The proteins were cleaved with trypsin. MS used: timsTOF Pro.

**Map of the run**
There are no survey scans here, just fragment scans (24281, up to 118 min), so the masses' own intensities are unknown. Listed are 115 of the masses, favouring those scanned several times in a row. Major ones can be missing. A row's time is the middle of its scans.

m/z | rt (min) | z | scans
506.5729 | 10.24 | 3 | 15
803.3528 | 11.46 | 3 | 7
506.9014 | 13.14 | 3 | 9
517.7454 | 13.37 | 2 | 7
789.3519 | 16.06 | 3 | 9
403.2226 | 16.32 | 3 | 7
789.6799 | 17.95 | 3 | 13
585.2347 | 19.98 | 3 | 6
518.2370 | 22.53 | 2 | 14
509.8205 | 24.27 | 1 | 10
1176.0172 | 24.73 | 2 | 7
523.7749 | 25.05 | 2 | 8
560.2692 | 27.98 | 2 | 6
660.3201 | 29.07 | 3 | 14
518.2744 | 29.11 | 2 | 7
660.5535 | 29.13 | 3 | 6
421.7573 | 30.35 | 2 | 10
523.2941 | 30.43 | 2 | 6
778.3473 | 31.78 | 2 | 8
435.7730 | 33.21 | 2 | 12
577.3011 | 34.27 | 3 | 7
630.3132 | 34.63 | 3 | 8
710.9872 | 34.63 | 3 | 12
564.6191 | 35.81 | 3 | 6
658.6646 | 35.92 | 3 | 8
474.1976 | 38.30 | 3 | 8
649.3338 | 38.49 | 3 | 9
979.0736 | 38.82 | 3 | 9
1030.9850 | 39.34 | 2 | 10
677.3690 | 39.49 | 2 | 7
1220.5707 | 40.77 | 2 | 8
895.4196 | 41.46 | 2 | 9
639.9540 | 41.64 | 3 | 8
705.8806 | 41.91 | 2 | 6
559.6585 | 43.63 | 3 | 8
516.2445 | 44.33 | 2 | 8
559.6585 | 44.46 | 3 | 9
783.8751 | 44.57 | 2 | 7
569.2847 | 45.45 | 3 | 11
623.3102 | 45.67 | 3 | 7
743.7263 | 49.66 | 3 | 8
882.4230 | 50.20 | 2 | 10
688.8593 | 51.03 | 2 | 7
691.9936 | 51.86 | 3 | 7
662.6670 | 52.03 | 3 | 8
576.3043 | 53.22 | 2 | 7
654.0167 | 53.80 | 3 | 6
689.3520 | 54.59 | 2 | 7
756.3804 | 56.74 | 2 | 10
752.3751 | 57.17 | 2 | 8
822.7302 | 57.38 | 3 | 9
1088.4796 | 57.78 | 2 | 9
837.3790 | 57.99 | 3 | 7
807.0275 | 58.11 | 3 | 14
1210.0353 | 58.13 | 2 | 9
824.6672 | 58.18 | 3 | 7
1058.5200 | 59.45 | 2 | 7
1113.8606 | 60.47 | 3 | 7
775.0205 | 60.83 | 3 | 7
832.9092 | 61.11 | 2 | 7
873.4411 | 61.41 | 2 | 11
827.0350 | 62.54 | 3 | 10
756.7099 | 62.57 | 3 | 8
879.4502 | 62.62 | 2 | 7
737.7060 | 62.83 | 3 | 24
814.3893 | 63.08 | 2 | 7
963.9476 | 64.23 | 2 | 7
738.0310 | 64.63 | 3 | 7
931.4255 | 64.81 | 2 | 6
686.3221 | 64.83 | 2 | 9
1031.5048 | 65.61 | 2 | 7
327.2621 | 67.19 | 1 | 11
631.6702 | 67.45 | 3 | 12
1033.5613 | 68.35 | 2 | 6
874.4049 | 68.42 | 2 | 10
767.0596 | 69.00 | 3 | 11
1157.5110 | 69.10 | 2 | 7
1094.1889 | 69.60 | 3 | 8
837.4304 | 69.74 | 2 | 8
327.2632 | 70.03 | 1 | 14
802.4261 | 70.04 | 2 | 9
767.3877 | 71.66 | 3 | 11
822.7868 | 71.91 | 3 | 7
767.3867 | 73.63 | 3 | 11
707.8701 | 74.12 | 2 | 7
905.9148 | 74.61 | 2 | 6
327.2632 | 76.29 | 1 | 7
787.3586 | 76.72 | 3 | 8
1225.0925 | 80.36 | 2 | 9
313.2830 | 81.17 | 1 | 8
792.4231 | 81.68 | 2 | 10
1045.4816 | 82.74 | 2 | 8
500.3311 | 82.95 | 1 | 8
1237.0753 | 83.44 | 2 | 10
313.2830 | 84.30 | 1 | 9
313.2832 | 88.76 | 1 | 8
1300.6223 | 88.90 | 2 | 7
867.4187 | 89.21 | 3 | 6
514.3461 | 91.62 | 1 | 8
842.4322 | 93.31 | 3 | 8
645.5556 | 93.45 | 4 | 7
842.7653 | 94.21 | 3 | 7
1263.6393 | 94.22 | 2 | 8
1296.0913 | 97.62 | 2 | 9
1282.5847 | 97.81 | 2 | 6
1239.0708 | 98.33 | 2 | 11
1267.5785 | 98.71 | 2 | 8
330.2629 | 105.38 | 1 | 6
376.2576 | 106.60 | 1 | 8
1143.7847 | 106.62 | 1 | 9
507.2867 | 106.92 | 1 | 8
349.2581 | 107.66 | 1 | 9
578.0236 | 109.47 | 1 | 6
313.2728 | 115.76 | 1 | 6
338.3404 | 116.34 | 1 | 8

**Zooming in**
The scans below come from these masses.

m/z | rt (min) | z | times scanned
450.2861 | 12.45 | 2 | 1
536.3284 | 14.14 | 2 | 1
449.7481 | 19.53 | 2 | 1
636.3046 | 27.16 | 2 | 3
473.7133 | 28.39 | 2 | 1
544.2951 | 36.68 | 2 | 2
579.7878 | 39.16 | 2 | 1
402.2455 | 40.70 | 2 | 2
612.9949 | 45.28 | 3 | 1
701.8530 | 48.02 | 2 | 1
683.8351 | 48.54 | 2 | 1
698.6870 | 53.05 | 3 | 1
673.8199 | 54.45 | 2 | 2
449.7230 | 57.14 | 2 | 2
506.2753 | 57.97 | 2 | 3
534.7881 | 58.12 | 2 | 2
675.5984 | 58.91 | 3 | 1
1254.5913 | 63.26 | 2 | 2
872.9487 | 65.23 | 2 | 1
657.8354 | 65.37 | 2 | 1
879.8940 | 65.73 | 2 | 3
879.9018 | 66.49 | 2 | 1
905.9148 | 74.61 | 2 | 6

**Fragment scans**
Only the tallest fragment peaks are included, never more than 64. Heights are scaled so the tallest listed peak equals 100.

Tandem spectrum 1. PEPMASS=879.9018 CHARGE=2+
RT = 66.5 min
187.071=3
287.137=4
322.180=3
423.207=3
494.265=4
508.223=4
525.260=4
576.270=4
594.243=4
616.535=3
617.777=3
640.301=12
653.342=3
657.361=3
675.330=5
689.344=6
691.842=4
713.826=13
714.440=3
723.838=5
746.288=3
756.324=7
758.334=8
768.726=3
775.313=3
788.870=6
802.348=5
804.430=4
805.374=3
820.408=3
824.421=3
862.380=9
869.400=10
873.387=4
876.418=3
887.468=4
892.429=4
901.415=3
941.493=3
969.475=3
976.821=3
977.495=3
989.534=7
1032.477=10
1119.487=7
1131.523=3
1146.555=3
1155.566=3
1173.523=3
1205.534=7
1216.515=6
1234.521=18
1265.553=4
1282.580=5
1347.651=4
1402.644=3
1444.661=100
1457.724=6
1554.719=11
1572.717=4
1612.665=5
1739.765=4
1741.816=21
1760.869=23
Peptide candidates:
- DAQPIDSYIDM(+15.99)SLM(+15.99)K, 0.99
Annotated peaks: 187.07 (b2); 287.14 (a3); 494.27 (y4); 508.22 (y8-17^2); 525.26 (b5); 617.78 (y10^2); 640.30 (b6); 689.34 (PIDSYI internal); 713.83 (y12-18^2); 756.32 (y6); 869.40 (y7); 1032.48 (y8); 1119.49 (y9); 1216.52 (y10-18); 1234.52 (y10); 1265.55 (b11); 1444.66 (y12); 1554.72 (y13-18); 1572.72 (y13); 1612.67 (b14)

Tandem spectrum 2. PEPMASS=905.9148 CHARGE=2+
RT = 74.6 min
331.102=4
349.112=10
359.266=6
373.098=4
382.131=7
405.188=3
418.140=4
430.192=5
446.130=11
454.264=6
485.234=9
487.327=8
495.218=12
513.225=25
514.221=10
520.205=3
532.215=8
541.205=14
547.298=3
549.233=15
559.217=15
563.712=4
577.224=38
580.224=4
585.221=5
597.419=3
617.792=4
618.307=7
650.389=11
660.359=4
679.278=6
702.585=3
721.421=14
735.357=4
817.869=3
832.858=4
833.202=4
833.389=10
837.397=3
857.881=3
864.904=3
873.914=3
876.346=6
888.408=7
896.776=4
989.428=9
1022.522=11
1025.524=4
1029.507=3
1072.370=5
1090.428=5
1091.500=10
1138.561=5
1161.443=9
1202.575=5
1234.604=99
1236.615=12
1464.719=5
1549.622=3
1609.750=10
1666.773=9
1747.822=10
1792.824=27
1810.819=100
Peptide candidates:
- GSGM(+15.99)DLPDDWAYQIVK, 0.99
Annotated peaks: 331.10 (b4-18); 349.11 (b4); 359.27 (y3); 446.13 (b5-18); 487.33 (y4); 513.23 (b6-64); 549.23 (a6); 559.22 (b6-18); 577.22 (b6); 650.39 (y5); 721.42 (y6); 873.91 (precursor-64^2); 1022.52 (y8); 1090.43 (b10); 1161.44 (b11); 1234.60 (y10); 1609.75 (y13); 1666.77 (y14); 1810.82 (precursor)

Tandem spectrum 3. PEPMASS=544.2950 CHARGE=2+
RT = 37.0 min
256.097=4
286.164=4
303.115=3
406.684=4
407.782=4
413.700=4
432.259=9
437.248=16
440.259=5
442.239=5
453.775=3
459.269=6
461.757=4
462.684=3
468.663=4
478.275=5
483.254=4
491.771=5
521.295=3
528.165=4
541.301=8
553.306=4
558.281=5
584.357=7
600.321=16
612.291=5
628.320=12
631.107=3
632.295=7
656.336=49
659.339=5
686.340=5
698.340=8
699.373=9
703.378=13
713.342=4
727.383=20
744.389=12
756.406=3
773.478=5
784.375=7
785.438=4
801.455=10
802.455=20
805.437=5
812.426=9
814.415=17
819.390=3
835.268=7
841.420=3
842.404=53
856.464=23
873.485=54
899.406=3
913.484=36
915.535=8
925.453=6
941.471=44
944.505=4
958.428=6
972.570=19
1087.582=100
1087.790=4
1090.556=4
Peptide candidates:
- DVAVRDWVK, 0.99
Annotated peaks: 432.26 (y3); 437.25 (y7^2); 442.24 (AVRD internal); 478.28 (y8-17^2); 541.30 (b5); 656.34 (b6); 703.38 (y5); 785.44 (y6-17); 802.46 (y6); 814.42 (a7); 842.40 (b7); 856.46 (y7-17); 873.49 (y7); 913.48 (a8); 941.47 (b8); 972.57 (y8); 1087.58 (precursor)

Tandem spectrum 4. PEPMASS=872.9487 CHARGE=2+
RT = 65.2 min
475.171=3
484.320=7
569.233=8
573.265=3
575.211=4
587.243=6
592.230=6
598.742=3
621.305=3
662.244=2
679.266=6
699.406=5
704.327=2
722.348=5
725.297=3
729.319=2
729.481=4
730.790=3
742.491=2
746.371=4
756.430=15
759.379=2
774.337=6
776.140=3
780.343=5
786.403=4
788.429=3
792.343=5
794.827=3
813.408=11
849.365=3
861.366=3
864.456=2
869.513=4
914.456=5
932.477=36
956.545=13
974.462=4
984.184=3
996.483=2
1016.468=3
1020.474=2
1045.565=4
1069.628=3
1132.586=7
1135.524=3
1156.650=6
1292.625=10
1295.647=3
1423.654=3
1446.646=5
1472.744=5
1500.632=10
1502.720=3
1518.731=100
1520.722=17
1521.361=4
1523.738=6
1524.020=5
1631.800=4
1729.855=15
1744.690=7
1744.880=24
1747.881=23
Peptide candidates:
- LLPEC(+57.02)SLPLTGSGC(+57.02)IK, 0.99
Annotated peaks: 587.24 (PEC(+57.02)SL internal); 621.31 (y6); 704.33 (y7-18); 722.35 (y7); 813.41 (b7); 914.46 (y9-18); 932.48 (y9); 1045.57 (y10); 1132.59 (y11); 1292.63 (y12); 1518.73 (y14); 1631.80 (y15); 1744.88 (precursor)

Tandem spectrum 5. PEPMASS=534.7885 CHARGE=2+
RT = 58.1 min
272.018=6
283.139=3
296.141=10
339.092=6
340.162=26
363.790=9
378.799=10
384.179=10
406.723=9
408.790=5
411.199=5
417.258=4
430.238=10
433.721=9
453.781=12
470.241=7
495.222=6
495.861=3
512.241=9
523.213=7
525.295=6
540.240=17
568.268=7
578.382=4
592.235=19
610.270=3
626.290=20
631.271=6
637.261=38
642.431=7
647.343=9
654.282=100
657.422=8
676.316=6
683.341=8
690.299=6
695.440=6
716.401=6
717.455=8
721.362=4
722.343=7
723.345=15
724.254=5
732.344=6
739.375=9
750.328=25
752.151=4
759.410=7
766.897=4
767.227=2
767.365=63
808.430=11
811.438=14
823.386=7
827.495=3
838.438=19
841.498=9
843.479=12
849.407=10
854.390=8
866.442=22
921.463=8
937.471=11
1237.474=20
Peptide candidates:
- (+57.02)-GPQAENIVAL, 0.65
Annotated peaks: 340.16 (b3); 411.20 (b4); 523.21 (b5-17); 540.24 (b5); 626.29 (a6); 637.26 (b6-17); 654.28 (b6); 739.38 (a7); 767.37 (b7); 838.44 (a8); 849.41 (b8-17); 866.44 (b8); 937.47 (b9)

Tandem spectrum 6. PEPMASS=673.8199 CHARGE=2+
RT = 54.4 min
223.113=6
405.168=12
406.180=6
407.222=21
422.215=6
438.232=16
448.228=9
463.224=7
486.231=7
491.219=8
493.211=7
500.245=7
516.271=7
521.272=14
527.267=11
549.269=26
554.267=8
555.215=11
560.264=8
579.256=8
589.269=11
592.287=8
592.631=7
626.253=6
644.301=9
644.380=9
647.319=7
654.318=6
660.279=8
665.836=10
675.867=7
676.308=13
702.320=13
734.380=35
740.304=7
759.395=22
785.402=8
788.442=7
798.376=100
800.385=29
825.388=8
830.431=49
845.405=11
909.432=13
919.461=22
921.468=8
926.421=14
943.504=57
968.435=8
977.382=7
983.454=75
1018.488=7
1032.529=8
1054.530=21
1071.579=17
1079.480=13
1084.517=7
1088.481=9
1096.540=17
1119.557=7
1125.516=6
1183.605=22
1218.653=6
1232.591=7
Peptide candidates:
- YSIGQPFM(+15.99)YPK, 0.99
Annotated peaks: 407.22 (y3); 549.27 (b5); 554.27 (y4); 592.29 (y10^2); 734.38 (y6-64); 798.38 (y6); 909.43 (y7-17); 919.46 (y8-64); 926.42 (y7); 983.45 (y8); 1096.54 (y9)

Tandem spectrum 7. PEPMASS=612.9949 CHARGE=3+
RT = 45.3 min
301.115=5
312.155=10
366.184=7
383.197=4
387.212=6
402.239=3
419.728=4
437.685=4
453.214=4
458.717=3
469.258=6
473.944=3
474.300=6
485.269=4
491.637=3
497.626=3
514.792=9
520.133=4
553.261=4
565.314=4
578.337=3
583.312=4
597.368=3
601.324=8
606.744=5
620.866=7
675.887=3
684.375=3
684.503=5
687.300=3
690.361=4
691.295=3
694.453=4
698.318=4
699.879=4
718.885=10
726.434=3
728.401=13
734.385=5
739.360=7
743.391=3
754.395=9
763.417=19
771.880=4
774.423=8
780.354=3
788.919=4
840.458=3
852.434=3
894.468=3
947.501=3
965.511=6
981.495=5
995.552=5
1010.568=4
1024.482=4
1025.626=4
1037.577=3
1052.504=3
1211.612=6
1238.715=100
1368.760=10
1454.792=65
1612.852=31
Peptide candidates:
- (-17.03)-QLSASEPLRVPSDAAGKK, 0.99
Annotated peaks: 312.16 (b3); 383.20 (b4); 387.21 (y8^2); 474.30 (y5); 514.79 (y10^2); 684.38 (y13^2); 718.89 (y14-18^2); 763.42 (y15^2); 947.50 (b9-18); 965.51 (b9); 1010.57 (y10-18); 1238.72 (y12); 1454.79 (y14); 1612.85 (y16)

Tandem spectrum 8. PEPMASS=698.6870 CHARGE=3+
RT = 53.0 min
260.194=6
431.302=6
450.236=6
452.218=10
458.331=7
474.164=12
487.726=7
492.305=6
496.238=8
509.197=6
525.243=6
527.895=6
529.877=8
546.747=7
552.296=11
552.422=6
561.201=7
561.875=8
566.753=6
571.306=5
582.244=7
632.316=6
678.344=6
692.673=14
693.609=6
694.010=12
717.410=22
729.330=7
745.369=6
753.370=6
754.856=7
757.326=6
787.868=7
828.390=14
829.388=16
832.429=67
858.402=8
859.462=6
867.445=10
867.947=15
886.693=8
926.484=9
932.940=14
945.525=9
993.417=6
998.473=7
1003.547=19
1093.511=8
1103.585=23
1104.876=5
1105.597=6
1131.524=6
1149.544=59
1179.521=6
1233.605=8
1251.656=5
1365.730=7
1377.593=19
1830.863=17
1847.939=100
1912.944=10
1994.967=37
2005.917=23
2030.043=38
Peptide candidates:
- VM(+15.99)NPDRVYTGIDGSDVVLK, 0.99
Annotated peaks: 260.19 (y2); 458.33 (y4); 474.16 (M(+15.99)NPD internal); 487.73 (b8-17^2); 496.24 (b8^2); 546.75 (b9^2); 552.30 (y11^2); 566.75 (b10-17^2); 692.67 (precursor-18^3); 717.41 (y7); 729.33 (b6); 828.39 (b7); 832.43 (y8); 867.45 (y16^2); 867.95 (y16^2 13C); 945.53 (y9); 1103.59 (y11); 1131.52 (b10-18); 1149.54 (b10); 1365.73 (y13); 1847.94 (y17); 1994.97 (y18)

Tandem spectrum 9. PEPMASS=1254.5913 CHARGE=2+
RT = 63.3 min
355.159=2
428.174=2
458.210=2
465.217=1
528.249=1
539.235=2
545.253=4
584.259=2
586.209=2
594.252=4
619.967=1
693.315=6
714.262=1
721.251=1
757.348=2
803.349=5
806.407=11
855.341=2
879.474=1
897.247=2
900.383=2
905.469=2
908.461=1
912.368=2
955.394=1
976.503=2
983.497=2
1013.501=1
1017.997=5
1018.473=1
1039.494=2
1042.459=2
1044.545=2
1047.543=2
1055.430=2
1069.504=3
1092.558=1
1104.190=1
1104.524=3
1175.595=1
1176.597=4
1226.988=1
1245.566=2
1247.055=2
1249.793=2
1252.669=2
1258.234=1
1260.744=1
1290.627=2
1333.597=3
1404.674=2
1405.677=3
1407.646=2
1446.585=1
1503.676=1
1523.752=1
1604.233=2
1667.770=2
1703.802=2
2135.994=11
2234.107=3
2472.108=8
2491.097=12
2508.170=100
Peptide candidates:
- DGTVTAGNSSTINDGAAAVIVC(+57.02)SAEK, 0.99
Annotated peaks: 355.16 (b4-18); 545.25 (b6); 584.26 (b7-18); 594.25 (y5); 693.32 (y6); 803.35 (b9); 806.41 (y7); 905.47 (y8); 976.50 (y9); 1018.00 (y21^2); 1047.54 (y10); 1104.52 (b12); 1175.60 (y12); 1245.57 (precursor-18^2); 1290.63 (y13); 1333.60 (b14); 1404.67 (y14); 1405.68 (y14 13C); 2135.99 (y22); 2508.17 (precursor)

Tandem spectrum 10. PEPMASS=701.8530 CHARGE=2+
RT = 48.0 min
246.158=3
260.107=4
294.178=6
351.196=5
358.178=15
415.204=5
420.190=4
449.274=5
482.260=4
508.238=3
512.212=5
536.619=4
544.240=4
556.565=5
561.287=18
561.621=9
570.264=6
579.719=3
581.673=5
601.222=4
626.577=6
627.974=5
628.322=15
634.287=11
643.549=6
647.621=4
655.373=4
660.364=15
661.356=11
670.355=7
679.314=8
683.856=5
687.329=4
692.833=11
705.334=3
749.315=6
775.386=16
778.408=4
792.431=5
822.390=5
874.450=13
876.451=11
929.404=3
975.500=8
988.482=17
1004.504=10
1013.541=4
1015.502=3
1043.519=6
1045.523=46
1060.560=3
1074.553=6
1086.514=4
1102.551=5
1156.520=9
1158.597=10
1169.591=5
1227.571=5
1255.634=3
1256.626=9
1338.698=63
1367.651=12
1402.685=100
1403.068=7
Peptide candidates:
- M(+15.99)PIGNVDVSIDAR, 0.99
Annotated peaks: 246.16 (y2); 294.18 (b3-64); 358.18 (b3); 415.20 (b4); 512.21 (b5-17); 628.32 (b6); 660.36 (y6); 775.39 (y7); 778.41 (b8-64); 874.45 (y8); 1045.52 (y10); 1158.60 (y11); 1402.69 (precursor)

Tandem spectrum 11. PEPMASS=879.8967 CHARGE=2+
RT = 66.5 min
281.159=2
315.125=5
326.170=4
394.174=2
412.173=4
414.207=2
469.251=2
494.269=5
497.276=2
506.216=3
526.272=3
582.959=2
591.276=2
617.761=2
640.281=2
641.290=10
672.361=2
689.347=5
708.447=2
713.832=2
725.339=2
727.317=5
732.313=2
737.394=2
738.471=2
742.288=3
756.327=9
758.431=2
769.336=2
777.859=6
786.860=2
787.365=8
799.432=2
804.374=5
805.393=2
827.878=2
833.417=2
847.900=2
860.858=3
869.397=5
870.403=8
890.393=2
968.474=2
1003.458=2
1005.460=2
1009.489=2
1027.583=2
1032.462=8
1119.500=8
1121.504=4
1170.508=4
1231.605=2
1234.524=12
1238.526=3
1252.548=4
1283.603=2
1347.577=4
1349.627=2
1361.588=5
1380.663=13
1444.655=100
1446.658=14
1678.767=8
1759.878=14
The same precursor as scan 1 and at about the same time. Recurring here: scan 1's y4, y6, y7, y8, y9, y10 and y12.
Peptide candidates:
- DAQPIDSYIDM(+15.99)SLM(+15.99)K, 0.99
Annotated peaks: 315.13 (b3); 326.17 (PID internal); 394.17 (b4-18); 412.17 (b4); 494.27 (y4); 617.76 (y10^2); 640.28 (b6); 641.29 (y5); 689.35 (PIDSYI internal); 713.83 (y12-18^2); 727.32 (b7); 756.33 (y6); 777.86 (y13-18^2); 786.86 (y13^2); 869.40 (y7); 890.39 (b8); 1003.46 (b9); 1032.46 (y8); 1119.50 (y9); 1234.52 (y10); 1283.60 (y11-64); 1347.58 (y11); 1380.66 (y12-64); 1444.66 (y12)

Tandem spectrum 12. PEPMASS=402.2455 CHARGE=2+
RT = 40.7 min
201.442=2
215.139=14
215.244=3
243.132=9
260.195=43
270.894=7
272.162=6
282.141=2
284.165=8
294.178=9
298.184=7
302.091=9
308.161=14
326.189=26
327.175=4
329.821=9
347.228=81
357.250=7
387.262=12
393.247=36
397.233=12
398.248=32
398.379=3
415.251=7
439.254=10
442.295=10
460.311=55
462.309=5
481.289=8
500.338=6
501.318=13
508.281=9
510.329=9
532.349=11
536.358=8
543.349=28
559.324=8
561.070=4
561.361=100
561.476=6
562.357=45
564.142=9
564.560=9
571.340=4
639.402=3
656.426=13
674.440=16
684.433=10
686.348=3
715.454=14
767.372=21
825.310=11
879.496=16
Peptide candidates:
- ELTLSIK, 0.99
Annotated peaks: 215.14 (a2); 243.13 (b2); 260.20 (y2); 347.23 (y3); 415.25 (LTLS internal); 439.25 (b4-18); 442.30 (y4-18); 460.31 (y4); 543.35 (y5-18); 561.36 (y5); 656.43 (y6-18); 674.44 (y6)

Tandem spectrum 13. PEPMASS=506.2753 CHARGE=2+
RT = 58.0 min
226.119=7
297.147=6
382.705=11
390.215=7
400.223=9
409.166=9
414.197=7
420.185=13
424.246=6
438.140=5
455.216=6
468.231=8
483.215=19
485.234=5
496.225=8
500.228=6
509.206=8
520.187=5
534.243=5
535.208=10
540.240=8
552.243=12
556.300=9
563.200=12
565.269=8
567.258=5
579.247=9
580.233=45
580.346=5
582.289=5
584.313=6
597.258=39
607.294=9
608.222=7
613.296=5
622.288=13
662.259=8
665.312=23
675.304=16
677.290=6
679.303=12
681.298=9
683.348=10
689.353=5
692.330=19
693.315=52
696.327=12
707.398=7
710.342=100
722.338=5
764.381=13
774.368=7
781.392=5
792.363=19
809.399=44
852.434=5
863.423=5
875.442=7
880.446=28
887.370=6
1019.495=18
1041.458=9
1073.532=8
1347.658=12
Peptide candidates:
- GPQAENIVAL, 0.85
Annotated peaks: 483.22 (b5); 540.24 (PQAEN internal); 579.25 (b6-18); 580.23 (b6-17); 597.26 (b6); 692.33 (b7-18); 693.32 (b7-17); 710.34 (b7); 863.42 (b9-17); 880.45 (b9)

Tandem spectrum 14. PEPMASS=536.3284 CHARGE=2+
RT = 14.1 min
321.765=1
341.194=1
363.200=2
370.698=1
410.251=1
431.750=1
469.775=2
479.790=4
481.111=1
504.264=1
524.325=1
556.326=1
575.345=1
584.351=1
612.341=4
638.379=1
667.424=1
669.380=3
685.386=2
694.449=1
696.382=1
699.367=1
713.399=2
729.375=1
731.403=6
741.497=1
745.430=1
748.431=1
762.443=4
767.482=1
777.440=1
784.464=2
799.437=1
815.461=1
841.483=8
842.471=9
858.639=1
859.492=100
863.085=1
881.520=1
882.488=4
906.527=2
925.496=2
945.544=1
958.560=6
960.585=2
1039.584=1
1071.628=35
Peptide candidates:
- IVPSRITGTK, 0.90
Annotated peaks: 341.19 (PSR internal); 479.79 (y9^2); 612.34 (PSRITG internal); 745.43 (y7-17); 762.44 (y7); 767.48 (b7); 841.48 (y8-18); 842.47 (y8-17); 859.49 (y8); 958.56 (y9)

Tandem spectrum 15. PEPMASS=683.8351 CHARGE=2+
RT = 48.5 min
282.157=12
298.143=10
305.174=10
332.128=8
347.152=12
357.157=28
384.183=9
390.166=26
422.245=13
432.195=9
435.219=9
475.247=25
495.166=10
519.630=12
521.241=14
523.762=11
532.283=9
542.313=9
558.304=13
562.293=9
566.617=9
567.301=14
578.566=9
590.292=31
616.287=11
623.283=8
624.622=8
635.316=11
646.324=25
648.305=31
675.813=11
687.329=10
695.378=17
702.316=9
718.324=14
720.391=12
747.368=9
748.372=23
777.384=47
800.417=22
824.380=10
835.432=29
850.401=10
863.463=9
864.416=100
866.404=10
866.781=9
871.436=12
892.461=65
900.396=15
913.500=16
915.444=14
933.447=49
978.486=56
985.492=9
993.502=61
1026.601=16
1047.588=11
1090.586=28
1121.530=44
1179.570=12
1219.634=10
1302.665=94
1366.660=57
Peptide candidates:
- M(+15.99)ELLSGAEM(+15.99)VVR, 0.90
Annotated peaks: 390.17 (b3); 590.29 (b5); 777.38 (y7); 800.42 (y8-64); 864.42 (y8); 913.50 (y9-64); 1090.59 (y10); 1219.63 (y11); 1366.66 (precursor)

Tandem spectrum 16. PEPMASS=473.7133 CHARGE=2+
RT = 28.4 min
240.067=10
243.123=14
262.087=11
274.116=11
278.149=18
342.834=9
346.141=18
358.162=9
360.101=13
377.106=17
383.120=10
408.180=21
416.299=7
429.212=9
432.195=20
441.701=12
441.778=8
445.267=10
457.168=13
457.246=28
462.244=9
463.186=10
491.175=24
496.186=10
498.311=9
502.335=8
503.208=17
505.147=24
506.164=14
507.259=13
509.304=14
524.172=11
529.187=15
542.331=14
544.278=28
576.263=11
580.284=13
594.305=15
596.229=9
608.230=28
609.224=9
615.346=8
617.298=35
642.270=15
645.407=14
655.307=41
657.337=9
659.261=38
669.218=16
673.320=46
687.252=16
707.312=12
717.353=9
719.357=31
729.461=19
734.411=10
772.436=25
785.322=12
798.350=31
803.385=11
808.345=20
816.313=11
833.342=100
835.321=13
Peptide candidates:
- LC(+57.02)ESFYK, 0.80
Annotated peaks: 408.18 (y6-18^2); 457.25 (y3); 544.28 (y4); 655.31 (y5-18); 673.32 (y5); 816.31 (y6-17); 833.34 (y6)

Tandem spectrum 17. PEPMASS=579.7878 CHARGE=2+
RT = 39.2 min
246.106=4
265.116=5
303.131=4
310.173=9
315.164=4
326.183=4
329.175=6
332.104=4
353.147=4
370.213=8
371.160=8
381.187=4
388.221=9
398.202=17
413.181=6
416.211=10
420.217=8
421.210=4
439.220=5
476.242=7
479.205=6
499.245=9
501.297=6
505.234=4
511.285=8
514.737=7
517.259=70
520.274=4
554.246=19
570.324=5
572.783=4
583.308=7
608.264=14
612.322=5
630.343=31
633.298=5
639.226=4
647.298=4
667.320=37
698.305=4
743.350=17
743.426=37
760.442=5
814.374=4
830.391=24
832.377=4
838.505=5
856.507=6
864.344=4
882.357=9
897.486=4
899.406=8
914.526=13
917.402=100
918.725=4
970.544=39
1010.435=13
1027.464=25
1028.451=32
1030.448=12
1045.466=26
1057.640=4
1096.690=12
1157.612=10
Peptide candidates:
- LQSYLDEYK, 0.98
Annotated peaks: 310.17 (y2); 329.18 (b3); 421.21 (y3-18); 439.22 (y3); 514.74 (y8-17^2); 554.25 (y4); 667.32 (y5); 830.39 (y6); 832.38 (b7-17); 899.41 (y7-18); 917.40 (y7); 1027.46 (y8-18); 1028.45 (y8-17); 1045.47 (y8)

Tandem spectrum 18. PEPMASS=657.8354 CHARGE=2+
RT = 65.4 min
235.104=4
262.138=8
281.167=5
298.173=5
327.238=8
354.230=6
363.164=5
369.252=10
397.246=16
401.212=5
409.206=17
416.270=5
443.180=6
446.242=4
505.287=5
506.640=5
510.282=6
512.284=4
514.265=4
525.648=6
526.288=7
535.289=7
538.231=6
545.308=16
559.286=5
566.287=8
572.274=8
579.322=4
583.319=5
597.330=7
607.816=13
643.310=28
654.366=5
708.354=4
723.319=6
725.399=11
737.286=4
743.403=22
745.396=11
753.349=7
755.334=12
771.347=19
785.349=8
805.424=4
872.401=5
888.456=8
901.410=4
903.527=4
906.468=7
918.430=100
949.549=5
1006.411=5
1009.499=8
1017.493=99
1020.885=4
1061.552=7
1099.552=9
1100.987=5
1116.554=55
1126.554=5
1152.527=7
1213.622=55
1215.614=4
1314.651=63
Peptide candidates:
- TPVVFQAYFDK, 0.99
Annotated peaks: 235.10 (AY internal); 262.14 (y2); 298.17 (b3); 363.16 (QAY internal); 397.25 (b4); 409.21 (y3); 572.27 (y4); 643.31 (y5); 654.37 (b6-18); 725.40 (b7-18); 743.40 (b7); 753.35 (y6-18); 888.46 (b8-18); 901.41 (y7-17); 906.47 (b8); 918.43 (y7); 1017.49 (y8); 1099.55 (y9-17); 1116.55 (y9); 1213.62 (y10)

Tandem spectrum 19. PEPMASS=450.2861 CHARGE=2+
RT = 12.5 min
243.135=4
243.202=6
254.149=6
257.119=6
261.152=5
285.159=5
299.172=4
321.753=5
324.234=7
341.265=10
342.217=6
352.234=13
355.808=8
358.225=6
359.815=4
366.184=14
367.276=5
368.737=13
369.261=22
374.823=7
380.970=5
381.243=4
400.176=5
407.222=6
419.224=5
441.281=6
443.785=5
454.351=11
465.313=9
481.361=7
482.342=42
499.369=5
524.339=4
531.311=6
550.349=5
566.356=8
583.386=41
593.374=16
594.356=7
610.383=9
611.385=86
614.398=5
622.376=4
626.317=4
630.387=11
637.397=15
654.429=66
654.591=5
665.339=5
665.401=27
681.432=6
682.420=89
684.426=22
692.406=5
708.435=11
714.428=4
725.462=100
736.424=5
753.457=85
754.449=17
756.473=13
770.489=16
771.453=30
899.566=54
Peptide candidates:
- RIVLEAAK, 0.99
Annotated peaks: 243.14 (LE internal); 341.27 (a3); 352.23 (b3-17); 369.26 (b3); 441.28 (precursor-18^2); 454.35 (a4); 465.31 (b4-17); 482.34 (b4); 531.31 (y5); 583.39 (a5); 593.37 (b5-18); 594.36 (b5-17); 611.39 (b5); 654.43 (a6); 665.40 (b6-17); 682.42 (b6); 725.46 (a7); 753.46 (b7); 899.57 (precursor)

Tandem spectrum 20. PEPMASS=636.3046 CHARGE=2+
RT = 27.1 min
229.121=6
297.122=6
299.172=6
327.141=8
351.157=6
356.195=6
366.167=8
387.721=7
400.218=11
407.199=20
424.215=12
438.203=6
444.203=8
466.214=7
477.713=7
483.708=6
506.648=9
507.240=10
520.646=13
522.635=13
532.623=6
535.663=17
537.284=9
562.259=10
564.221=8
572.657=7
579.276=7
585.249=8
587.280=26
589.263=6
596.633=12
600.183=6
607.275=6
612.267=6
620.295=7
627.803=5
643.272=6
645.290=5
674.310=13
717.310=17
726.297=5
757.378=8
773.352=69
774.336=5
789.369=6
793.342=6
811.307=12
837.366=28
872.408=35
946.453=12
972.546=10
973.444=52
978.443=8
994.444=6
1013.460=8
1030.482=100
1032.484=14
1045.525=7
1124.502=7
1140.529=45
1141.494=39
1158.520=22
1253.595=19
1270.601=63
Peptide candidates:
- LQGTVGEYYNK, 0.90
Annotated peaks: 299.17 (b3); 400.22 (b4); 407.20 (y3-17); 424.22 (y3); 507.24 (y9-17^2); 587.28 (y4); 627.80 (precursor-17^2); 773.35 (y6); 872.41 (y7); 973.44 (y8); 994.44 (b9-17); 1013.46 (y9-17); 1030.48 (y9); 1140.53 (y10-18); 1141.49 (y10-17); 1158.52 (y10)

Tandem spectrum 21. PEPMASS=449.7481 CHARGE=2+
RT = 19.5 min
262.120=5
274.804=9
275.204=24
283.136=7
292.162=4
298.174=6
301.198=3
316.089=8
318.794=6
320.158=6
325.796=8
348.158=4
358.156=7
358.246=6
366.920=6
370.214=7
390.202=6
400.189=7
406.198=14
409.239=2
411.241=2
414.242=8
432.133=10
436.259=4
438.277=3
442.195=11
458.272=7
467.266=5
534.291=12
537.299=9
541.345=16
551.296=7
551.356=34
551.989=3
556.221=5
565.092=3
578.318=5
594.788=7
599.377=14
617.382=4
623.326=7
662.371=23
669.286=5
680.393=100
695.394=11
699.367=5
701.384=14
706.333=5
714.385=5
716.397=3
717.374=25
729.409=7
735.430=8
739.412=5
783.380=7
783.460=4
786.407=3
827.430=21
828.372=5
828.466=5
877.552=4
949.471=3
Peptide candidates:
- AFELYKK, 0.65
Annotated peaks: 275.20 (y2); 320.16 (a3); 348.16 (b3); 390.20 (FEL internal); 406.20 (ELY internal); 414.24 (y6^2); 438.28 (y3); 534.29 (ELYK internal); 551.36 (y4); 680.39 (y5)

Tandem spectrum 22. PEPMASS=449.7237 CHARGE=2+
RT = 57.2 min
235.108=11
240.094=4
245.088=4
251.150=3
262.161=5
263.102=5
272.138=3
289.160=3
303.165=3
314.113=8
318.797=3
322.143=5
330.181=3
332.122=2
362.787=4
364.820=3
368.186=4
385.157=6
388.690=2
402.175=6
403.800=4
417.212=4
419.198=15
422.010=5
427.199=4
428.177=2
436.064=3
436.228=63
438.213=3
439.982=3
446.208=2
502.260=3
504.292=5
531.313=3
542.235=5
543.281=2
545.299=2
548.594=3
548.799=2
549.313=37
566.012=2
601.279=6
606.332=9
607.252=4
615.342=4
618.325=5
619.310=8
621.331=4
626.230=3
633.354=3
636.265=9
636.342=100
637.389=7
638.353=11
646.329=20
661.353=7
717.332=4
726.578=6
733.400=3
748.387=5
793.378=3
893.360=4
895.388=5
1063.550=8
Peptide candidates:
- DFSLFNR, 0.98
Annotated peaks: 235.11 (a2); 245.09 (b2-18); 263.10 (b2); 272.14 (y2-17); 289.16 (y2); 332.12 (b3-18); 419.20 (y3-17); 436.23 (y3); 549.31 (y4); 618.33 (y5-18); 619.31 (y5-17); 636.34 (y5)

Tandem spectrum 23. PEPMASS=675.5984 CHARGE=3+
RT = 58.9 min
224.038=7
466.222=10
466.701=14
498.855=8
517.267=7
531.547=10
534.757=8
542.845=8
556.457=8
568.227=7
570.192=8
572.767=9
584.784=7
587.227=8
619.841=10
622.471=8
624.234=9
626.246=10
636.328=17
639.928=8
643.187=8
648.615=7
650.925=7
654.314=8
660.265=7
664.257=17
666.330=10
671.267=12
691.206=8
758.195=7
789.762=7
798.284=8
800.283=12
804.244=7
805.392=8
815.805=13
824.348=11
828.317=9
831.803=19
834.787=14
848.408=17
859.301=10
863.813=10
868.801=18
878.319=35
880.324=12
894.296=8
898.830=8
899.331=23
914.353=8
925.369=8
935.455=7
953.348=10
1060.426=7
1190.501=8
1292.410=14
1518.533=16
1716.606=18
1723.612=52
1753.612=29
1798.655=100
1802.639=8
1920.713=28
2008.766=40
Peptide candidates: not identified

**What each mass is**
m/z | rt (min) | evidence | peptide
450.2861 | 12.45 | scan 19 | RIVLEAAK
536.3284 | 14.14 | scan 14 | IVPSRITGTK
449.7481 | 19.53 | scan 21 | AFELYKK (uncertain)
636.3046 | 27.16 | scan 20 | LQGTVGEYYNK
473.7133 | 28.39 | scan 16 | LC(+57.02)ESFYK (uncertain)
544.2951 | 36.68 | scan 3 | DVAVRDWVK
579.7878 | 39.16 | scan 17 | LQSYLDEYK
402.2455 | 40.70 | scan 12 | ELTLSIK
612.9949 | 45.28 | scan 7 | (-17.03)-QLSASEPLRVPSDAAGKK
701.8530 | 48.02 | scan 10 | M(+15.99)PIGNVDVSIDAR
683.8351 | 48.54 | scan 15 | M(+15.99)ELLSGAEM(+15.99)VVR
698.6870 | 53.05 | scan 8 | VM(+15.99)NPDRVYTGIDGSDVVLK
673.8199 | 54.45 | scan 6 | YSIGQPFM(+15.99)YPK
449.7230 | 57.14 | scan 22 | DFSLFNR
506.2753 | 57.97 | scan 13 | GPQAENIVAL
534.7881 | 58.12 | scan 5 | (+57.02)-GPQAENIVAL (uncertain)
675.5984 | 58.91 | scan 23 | unassigned
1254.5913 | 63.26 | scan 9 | DGTVTAGNSSTINDGAAAVIVC(+57.02)SAEK
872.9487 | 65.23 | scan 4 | LLPEC(+57.02)SLPLTGSGC(+57.02)IK
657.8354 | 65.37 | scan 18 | TPVVFQAYFDK
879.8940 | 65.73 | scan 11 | DAQPIDSYIDM(+15.99)SLM(+15.99)K
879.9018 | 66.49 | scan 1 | DAQPIDSYIDM(+15.99)SLM(+15.99)K
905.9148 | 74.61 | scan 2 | GSGM(+15.99)DLPDDWAYQIVK